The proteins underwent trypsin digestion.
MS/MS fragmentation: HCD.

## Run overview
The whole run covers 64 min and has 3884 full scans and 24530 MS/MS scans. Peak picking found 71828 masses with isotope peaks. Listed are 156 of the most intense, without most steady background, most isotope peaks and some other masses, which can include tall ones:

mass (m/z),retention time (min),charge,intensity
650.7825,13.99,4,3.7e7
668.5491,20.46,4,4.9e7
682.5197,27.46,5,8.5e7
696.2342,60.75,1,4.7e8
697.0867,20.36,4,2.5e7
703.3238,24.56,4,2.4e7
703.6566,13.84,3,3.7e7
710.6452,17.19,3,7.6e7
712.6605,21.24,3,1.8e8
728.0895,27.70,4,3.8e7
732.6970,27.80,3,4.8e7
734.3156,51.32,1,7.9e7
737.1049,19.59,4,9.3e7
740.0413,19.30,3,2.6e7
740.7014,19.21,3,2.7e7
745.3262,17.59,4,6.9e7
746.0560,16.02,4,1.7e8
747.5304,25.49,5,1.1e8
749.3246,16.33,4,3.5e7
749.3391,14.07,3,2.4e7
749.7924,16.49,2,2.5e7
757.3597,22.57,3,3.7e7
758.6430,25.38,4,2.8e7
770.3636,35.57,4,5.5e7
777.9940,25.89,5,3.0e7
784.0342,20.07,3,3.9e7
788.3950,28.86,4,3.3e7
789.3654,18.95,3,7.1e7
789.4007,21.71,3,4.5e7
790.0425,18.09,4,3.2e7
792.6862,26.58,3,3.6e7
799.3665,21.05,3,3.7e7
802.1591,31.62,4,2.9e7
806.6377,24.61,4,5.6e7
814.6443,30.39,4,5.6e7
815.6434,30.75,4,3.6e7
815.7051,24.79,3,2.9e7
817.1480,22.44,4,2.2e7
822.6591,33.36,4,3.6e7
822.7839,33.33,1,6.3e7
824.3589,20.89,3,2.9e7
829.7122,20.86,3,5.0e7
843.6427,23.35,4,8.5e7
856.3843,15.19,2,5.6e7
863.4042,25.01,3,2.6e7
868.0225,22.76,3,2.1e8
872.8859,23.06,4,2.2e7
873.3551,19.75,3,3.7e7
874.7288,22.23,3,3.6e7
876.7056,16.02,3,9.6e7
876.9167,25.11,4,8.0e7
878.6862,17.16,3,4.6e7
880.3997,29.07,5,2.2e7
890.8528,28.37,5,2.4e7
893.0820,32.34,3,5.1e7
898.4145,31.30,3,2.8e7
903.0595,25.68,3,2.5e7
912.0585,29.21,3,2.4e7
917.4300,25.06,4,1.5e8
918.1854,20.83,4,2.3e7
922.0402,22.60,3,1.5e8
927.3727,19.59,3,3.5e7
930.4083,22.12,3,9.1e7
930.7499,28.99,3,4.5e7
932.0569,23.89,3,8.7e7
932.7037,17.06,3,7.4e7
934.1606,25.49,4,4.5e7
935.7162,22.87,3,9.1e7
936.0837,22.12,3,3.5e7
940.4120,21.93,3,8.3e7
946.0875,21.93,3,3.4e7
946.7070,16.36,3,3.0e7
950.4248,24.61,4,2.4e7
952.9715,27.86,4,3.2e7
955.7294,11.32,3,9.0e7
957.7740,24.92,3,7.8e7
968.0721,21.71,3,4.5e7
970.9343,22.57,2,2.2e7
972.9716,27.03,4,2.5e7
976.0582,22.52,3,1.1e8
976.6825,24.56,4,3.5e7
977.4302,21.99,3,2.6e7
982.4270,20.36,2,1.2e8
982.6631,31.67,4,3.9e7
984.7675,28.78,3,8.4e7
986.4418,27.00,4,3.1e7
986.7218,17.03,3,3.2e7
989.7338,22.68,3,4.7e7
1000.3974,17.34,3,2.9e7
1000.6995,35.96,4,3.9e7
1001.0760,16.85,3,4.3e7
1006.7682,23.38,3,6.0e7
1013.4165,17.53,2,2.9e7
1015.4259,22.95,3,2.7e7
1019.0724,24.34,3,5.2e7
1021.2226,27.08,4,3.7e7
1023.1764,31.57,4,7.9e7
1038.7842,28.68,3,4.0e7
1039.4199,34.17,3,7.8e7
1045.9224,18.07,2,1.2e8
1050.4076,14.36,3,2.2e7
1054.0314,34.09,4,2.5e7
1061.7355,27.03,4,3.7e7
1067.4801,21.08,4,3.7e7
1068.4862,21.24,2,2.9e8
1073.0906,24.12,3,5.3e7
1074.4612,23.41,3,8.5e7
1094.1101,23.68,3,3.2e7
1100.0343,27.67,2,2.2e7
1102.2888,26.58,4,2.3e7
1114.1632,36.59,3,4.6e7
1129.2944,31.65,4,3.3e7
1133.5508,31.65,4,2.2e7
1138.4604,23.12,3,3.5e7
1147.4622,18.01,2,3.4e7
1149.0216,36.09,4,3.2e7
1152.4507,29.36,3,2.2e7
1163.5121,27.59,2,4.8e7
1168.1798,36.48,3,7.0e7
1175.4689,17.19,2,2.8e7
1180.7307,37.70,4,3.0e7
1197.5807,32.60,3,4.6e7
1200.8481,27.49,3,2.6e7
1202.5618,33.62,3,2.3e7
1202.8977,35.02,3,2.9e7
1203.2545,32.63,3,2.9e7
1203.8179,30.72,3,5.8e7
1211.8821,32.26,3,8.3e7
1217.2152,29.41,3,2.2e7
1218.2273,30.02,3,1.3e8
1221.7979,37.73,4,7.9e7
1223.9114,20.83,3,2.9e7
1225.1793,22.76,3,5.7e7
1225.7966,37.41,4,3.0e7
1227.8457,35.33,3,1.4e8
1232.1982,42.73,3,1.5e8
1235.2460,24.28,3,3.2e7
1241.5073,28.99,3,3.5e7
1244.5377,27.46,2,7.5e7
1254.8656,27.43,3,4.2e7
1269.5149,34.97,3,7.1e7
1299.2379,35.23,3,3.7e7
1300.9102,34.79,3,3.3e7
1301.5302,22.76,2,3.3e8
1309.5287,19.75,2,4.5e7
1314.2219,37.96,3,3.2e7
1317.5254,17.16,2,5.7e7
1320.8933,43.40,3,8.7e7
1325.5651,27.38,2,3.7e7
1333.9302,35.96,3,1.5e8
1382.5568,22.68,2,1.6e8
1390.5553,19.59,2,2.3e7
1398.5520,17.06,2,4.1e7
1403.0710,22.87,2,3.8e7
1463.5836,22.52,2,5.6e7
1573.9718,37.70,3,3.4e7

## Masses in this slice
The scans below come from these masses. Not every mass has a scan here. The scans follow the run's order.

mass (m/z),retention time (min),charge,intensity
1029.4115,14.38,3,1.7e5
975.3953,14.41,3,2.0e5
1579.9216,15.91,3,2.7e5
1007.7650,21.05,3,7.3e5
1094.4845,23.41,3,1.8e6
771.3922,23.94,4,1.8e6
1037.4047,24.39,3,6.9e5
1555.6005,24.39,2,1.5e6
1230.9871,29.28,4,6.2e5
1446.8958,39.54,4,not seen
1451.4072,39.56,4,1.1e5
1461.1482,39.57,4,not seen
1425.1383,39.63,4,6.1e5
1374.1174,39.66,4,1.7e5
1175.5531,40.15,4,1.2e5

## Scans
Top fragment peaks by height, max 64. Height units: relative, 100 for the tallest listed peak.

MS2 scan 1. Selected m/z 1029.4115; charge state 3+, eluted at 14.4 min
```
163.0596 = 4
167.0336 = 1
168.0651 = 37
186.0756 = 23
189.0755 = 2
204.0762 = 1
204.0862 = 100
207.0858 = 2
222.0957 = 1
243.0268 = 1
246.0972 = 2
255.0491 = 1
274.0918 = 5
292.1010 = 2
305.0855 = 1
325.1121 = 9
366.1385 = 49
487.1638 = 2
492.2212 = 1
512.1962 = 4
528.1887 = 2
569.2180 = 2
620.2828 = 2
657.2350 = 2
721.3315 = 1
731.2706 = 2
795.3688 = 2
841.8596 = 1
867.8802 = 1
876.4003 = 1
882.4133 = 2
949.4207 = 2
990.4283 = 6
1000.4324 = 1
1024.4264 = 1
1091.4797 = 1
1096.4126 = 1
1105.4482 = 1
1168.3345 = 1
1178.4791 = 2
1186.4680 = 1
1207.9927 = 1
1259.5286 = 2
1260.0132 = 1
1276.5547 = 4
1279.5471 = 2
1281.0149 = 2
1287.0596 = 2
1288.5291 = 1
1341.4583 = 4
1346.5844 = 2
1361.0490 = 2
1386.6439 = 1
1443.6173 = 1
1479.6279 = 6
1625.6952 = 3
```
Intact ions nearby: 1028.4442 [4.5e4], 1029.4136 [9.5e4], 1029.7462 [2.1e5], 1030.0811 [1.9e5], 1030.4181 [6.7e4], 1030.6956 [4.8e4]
Peptide call: NATPGDTGAGC[+57.0215]QK with an N-glycan of about 1810 Da, composition not settled - 0.90
Annotated peaks: 204.0862 is ox HexNAc, 366.1385 is ox HexHexNAc, 168.0651 is ox HexNAc-2H2O, 186.0756 is ox HexNAc-H2O, 990.4283 is y(10), 1479.6279 is Y1, 1276.5547 is Y0, 512.1962 is ox HexHexNAcFuc, 1625.6952 is Y1+Fuc, 528.1887 is ox Hex2HexNAc, 620.2828 is y(6), 721.3315 is y(7), 1091.4797 is y(11), 492.2212 is y(4), 841.8596 is Y2++

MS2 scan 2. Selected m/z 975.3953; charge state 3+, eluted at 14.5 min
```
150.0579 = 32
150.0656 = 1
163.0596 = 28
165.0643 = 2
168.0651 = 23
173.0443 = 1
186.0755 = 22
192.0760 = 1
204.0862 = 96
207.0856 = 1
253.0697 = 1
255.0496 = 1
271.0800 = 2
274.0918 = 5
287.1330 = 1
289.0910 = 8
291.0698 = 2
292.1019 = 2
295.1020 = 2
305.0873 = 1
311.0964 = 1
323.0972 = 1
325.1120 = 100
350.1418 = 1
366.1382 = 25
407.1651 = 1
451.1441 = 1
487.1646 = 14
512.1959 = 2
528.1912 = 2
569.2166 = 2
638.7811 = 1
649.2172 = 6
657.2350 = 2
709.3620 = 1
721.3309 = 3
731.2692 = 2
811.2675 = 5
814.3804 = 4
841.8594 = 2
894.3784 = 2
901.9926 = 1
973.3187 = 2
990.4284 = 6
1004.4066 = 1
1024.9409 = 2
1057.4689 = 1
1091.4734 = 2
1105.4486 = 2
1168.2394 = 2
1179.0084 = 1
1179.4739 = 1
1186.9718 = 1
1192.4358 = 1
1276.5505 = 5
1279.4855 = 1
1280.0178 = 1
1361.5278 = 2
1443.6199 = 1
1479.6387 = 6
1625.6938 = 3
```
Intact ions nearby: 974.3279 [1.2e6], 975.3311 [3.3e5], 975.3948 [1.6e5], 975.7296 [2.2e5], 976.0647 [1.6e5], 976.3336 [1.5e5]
Peptide call: NATPGDTGAGC[+57.0215]QK with an N-glycan of about 1648 Da, composition not settled - 0.90
Annotated peaks: 204.0862 is ox HexNAc, 366.1382 is ox HexHexNAc, 168.0651 is ox HexNAc-2H2O, 186.0755 is ox HexNAc-H2O, 1479.6387 is Y1, 990.4284 is y(10), 1276.5505 is Y0, 1625.6938 is Y1+Fuc, 721.3309 is y(7), 512.1959 is ox HexHexNAcFuc, 528.1912 is ox Hex2HexNAc, 1091.4734 is y(11), 841.8594 is Y2++, 638.7811 is Y0++, 287.1330 is b(3)

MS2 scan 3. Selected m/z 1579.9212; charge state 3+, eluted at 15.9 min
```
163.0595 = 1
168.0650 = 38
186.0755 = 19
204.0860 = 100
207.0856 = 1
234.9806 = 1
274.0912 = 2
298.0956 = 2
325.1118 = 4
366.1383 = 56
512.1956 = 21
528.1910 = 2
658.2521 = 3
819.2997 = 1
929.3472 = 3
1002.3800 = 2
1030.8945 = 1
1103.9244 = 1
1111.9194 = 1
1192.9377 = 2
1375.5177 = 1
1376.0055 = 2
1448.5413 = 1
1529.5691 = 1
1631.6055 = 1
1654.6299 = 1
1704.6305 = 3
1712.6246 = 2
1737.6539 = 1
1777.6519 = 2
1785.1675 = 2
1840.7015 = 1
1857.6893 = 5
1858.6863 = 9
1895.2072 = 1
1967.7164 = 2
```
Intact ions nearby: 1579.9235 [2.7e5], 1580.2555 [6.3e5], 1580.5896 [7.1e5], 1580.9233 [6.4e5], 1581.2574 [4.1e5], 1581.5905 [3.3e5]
Peptide call: not identified

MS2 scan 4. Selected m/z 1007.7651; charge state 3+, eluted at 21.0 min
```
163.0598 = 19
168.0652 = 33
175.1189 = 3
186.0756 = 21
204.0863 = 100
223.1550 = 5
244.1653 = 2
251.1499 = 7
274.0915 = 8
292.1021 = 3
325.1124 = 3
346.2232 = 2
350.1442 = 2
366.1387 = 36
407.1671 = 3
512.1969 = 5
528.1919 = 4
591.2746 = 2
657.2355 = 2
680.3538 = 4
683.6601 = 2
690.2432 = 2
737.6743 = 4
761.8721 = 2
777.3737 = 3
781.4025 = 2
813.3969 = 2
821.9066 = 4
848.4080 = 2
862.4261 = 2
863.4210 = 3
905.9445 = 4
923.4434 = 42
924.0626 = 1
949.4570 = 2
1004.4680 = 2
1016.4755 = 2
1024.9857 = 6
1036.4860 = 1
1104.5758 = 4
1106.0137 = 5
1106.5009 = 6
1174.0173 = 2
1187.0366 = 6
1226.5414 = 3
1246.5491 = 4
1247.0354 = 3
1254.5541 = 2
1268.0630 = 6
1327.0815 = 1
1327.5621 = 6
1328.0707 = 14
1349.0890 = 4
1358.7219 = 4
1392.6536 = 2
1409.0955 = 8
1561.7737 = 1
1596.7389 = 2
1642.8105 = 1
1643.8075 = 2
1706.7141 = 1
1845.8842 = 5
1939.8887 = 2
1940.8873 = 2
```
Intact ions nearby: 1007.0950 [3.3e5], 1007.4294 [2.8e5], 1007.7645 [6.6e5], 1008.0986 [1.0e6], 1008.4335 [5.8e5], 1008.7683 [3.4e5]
Peptide call: HLLENSTASVSEAER carrying about 1378 Da of N-glycan of unsettled composition - 0.90
Annotated peaks: 204.0863 is ox HexNAc, 923.4434 is Y1++, 366.1387 is ox HexHexNAc, 168.0652 is ox HexNAc-2H2O, 186.0756 is ox HexNAc-H2O, 251.1499 is b(2), 1024.9857 is Y2++, 1187.0366 is Y4++, 1268.0630 is Y5++, 223.1550 is a(2), 1106.0137 is Y3++, 1845.8842 is Y1, 821.9066 is Y0++, 737.6743 is Y3+++, 528.1919 is ox Hex2HexNAc, 777.3737 is y(7), 175.1189 is y(1), 683.6601 is Y2+++, 591.2746 is y(5), 346.2232 is b(3)-H2O, 848.4080 is y(8), 1643.8075 is Y0 iso1, 949.4570 is y(9), 1392.6536 is y(13), 1036.4860 is y(10), 1642.8105 is Y0

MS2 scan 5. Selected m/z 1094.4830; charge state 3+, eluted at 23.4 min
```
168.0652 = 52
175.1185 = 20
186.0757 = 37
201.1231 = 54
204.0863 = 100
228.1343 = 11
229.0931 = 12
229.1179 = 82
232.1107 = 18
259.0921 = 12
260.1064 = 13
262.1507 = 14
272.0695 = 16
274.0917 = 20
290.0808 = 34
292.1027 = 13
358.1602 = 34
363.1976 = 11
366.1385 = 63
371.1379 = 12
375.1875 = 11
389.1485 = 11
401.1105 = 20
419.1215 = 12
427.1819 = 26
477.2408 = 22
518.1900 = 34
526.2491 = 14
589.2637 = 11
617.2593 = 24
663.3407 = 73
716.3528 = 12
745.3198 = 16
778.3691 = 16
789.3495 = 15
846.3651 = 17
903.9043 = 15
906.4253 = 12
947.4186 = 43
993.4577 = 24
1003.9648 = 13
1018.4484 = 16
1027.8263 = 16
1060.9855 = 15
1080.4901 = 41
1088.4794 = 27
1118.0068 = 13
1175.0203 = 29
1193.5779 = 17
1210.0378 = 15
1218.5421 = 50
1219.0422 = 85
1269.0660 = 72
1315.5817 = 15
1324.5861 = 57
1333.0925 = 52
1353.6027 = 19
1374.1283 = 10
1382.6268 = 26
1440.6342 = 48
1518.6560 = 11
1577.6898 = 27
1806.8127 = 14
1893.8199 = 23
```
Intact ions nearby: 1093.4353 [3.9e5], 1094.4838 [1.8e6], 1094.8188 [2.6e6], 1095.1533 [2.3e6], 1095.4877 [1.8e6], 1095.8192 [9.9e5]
Peptide call: VEEC[+57.0215]VQTSNNNISTQHSC[+57.0215]LSSQDSVNTSR - 0.99
Annotated peaks: 1219.0422 is y(22)++ iso1, 229.1179 is b(2), 663.3407 is y(6), 1269.0660 is y(23)++, 1324.5861 is y(24)-NH3++, 201.1231 is a(2), 1333.0925 is y(24)++, 1218.5421 is y(22)++, 1440.6342 is y(13), 947.4186 is y(17)++, 1080.4901 is y(10), 518.1900 is b(4), 358.1602 is b(3), 290.0808 is int EC[+57.0215], 1175.0203 is y(21)++, 1577.6898 is y(14), 1088.4794 is prec-H2O+++, 1382.6268 is y(25)++, 993.4577 is y(9), 617.2593 is b(5), 1893.8199 is y(17), 477.2408 is y(4), 175.1185 is y(1), 401.1105 is int EEC[+57.0215]-H2O, 1353.6027 is y(12), 232.1107 is int C[+57.0215]V-CO, 1193.5779 is y(11), 846.3651 is b(7), 272.0695 is int EC[+57.0215]-H2O, 1018.4484 is y(27)+++, 745.3198 is b(6), 778.3691 is y(7), 1210.0378 is y(22)-NH3++, 903.9043 is y(16)++, 789.3495 is y(14)++, 1060.9855 is y(19)++, 1806.8127 is y(16), 262.1507 is y(2), 1118.0068 is y(20)++, 260.1064 is int C[+57.0215]V, 1003.9648 is y(18)++, 371.1379 is int EC[+57.0215]V-H2O, 906.4253 is y(8), 419.1215 is int EEC[+57.0215], 229.0931 is int NN, 259.0921 is int EE, 363.1976 is y(3), 228.1343 is int VQ, 389.1485 is int EC[+57.0215]V, 589.2637 is a(5), 1518.6560 is y(27)-NH3++

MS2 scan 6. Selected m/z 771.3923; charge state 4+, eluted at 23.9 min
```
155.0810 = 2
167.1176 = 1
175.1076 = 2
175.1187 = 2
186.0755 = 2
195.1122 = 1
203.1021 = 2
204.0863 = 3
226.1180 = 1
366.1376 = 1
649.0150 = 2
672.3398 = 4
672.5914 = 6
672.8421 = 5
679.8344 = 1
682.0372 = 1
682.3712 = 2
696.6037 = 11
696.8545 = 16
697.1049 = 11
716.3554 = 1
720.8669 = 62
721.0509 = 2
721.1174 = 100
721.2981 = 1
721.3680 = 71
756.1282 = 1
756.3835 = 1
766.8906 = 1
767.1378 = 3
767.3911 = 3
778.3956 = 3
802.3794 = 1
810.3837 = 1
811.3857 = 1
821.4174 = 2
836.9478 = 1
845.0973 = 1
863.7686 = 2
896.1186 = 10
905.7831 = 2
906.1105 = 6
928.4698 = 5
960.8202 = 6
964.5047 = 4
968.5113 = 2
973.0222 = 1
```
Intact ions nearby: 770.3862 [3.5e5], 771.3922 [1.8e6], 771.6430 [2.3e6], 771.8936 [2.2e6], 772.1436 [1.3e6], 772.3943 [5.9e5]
Peptide call: TTPPPGAQC[+57.0215]EVPASPQRPSRPGALPEQTR - 0.60
Annotated peaks: 721.1174 is y(27)++++ iso1, 721.3680 is y(27)++++ iso2, 720.8669 is y(27)++++, 696.8545 is y(26)++++ iso1, 697.1049 is y(26)++++ iso2, 696.6037 is y(26)++++, 896.1186 is y(25)+++, 960.8202 is y(27)+++, 928.4698 is y(26)+++, 964.5047 is y(18)-NH3++, 767.1378 is prec-NH3++++, 778.3956 is y(21)+++, 767.3911 is prec-NH3++++ iso1, 203.1021 is b(2), 863.7686 is y(24)+++, 175.1076 is a(2), 175.1187 is y(1), 649.0150 is y(18)+++, 682.3712 is y(19)+++ iso1, 968.5113 is y(9), 973.0222 is y(18)++, 682.0372 is y(19)+++, 766.8906 is prec-H2O++++, 836.9478 is y(15)-NH3++

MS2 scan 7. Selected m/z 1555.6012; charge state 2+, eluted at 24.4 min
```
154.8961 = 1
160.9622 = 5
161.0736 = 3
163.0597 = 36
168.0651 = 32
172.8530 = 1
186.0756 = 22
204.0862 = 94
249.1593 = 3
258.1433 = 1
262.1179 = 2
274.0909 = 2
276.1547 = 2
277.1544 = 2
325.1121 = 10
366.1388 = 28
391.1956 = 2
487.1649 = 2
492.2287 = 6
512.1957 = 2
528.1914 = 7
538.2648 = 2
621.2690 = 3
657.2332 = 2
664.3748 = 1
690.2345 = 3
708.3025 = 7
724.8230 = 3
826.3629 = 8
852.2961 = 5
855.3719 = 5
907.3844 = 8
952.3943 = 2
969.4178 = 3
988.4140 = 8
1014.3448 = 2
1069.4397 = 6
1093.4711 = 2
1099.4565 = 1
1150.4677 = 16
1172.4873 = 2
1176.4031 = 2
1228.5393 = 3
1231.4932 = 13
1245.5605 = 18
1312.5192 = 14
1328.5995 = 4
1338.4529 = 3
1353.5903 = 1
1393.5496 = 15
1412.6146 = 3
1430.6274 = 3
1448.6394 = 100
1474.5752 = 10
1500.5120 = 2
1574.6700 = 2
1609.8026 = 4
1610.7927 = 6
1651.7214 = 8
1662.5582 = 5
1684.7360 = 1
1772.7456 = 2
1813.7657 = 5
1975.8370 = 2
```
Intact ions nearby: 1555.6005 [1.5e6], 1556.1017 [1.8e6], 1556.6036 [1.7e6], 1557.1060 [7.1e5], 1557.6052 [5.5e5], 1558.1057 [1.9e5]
Peptide call: YLNFSESEEK with an N-glycan of about 1865 Da, composition not settled - 0.90
Annotated peaks: 1448.6394 is Y1, 204.0862 is ox HexNAc, 168.0651 is ox HexNAc-2H2O, 366.1388 is ox HexHexNAc, 186.0756 is ox HexNAc-H2O, 1245.5605 is Y0, 988.4140 is Y4++, 907.3844 is Y3++, 1651.7214 is Y2, 826.3629 is Y2++, 708.3025 is y(6), 528.1914 is ox Hex2HexNAc, 492.2287 is y(4), 1069.4397 is Y5++, 1813.7657 is Y3, 855.3719 is y(7), 724.8230 is Y1++, 621.2690 is y(5), 969.4178 is y(8), 249.1593 is a(2), 391.1956 is b(3), 538.2648 is b(4), 276.1547 is y(2), 1975.8370 is Y4, 952.3943 is b(8)-H2O, 277.1544 is b(2), 262.1179 is int NF, 258.1433 is y(2)-H2O, 1099.4565 is b(9)

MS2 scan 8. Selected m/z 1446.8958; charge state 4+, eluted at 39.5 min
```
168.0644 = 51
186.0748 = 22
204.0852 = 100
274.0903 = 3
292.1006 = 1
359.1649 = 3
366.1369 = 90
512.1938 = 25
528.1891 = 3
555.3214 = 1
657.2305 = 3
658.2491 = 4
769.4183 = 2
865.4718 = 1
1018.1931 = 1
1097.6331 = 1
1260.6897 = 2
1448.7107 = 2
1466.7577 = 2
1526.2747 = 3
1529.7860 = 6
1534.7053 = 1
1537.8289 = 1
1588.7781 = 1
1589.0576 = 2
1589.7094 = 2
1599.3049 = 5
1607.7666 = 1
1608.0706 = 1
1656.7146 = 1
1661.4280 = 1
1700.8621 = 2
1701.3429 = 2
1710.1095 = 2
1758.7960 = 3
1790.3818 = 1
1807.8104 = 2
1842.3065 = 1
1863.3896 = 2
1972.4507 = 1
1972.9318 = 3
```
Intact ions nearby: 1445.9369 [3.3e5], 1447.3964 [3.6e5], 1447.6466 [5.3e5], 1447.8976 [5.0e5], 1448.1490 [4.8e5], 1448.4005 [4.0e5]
Peptide call: no reliable match

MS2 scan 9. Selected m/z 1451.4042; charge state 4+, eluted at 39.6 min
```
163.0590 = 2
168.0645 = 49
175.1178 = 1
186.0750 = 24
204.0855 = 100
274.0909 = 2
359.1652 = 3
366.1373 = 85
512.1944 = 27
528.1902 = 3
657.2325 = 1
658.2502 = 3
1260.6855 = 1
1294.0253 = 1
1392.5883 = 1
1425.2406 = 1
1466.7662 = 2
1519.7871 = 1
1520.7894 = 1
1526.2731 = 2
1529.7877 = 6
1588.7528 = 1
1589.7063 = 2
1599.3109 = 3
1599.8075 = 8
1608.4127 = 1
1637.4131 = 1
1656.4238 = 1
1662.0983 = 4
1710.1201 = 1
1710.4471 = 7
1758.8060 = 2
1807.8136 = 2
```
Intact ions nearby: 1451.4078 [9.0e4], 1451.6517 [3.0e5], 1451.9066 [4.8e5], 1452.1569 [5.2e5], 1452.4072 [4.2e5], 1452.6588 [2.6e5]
Peptide call: none found

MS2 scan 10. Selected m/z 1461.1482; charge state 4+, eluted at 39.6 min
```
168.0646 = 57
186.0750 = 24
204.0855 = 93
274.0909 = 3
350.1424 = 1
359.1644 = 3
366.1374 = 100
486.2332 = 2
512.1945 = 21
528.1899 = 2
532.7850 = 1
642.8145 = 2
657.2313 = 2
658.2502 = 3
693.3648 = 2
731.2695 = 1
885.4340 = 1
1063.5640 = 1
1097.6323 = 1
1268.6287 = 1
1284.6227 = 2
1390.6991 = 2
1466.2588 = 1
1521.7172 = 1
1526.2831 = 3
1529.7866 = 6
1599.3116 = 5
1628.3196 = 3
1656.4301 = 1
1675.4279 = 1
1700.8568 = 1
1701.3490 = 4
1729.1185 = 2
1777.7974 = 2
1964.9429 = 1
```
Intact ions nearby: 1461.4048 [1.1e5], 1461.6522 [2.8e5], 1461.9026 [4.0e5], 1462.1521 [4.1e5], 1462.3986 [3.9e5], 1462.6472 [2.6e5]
Peptide call: no reliable match

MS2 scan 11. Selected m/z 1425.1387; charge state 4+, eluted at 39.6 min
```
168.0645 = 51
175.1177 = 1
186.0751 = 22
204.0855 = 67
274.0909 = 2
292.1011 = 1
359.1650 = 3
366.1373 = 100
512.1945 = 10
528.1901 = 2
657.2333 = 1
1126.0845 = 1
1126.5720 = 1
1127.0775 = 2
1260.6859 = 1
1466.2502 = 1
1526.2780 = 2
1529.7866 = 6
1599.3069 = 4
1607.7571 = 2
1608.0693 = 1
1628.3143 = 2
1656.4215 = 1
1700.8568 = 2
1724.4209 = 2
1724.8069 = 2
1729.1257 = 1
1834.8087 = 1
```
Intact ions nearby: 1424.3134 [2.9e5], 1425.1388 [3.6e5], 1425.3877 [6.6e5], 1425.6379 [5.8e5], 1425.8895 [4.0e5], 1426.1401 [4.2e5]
Peptide call: unassigned

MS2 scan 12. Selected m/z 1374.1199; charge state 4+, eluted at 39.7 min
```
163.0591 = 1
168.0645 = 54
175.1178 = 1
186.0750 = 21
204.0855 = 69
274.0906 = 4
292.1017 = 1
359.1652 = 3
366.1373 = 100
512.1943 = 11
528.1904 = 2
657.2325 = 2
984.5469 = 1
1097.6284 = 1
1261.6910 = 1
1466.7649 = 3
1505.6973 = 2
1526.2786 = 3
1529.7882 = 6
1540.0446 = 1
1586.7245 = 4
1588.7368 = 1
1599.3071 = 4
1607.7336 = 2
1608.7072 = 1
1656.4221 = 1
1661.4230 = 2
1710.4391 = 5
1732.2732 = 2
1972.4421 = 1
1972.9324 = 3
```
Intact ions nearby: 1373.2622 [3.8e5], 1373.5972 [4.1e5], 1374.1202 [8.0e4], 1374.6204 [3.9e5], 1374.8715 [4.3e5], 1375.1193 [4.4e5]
Peptide call: RSDSVILNVLYGPDAPTISPLNTSYR, glycosylated (about 2645 Da of glycan, composition uncertain) - 0.90
Annotated peaks: 366.1373 is ox HexHexNAc, 204.0855 is ox HexNAc, 168.0645 is ox HexNAc-2H2O, 186.0750 is ox HexNAc-H2O, 512.1943 is ox HexHexNAcFuc, 1529.7882 is b(14), 1599.3071 is Y1+Fuc++, 359.1652 is b(3), 1526.2786 is Y1++, 528.1904 is ox Hex2HexNAc, 1097.6284 is b(10), 175.1178 is y(1), 984.5469 is b(9)

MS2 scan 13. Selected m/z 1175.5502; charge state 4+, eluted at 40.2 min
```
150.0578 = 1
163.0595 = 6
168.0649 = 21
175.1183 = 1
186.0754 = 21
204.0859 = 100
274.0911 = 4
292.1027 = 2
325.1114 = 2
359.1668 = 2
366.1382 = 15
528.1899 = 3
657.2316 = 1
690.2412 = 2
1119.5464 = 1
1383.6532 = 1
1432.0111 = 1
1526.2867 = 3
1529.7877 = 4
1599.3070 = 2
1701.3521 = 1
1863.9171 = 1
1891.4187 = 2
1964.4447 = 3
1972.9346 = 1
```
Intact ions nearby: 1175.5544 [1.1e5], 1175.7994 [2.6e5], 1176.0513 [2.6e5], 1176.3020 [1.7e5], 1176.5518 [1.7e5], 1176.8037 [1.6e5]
Peptide call: no confident match

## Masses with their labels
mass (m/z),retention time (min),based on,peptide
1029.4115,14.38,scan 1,NATPGDTGAGC[+57.0215]QK carrying about 1810 Da of N-glycan of unsettled composition
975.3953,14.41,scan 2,NATPGDTGAGC[+57.0215]QK plus an N-glycan near 1648 Da; its composition is open
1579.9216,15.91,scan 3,unknown
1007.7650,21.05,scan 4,"HLLENSTASVSEAER with an N-glycan of about 1378 Da, composition not settled"
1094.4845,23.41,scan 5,VEEC[+57.0215]VQTSNNNISTQHSC[+57.0215]LSSQDSVNTSR
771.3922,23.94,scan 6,TTPPPGAQC[+57.0215]EVPASPQRPSRPGALPEQTR (uncertain)
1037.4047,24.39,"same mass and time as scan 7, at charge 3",YLNFSESEEK plus an N-glycan near 1865 Da; its composition is open
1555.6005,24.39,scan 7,YLNFSESEEK plus an N-glycan near 1865 Da; its composition is open
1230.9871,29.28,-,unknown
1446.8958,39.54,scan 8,unknown
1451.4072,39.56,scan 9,unknown
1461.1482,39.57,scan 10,unknown
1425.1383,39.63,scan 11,unknown
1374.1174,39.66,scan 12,RSDSVILNVLYGPDAPTISPLNTSYR plus an N-glycan near 2645 Da; its composition is open
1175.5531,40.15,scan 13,unknown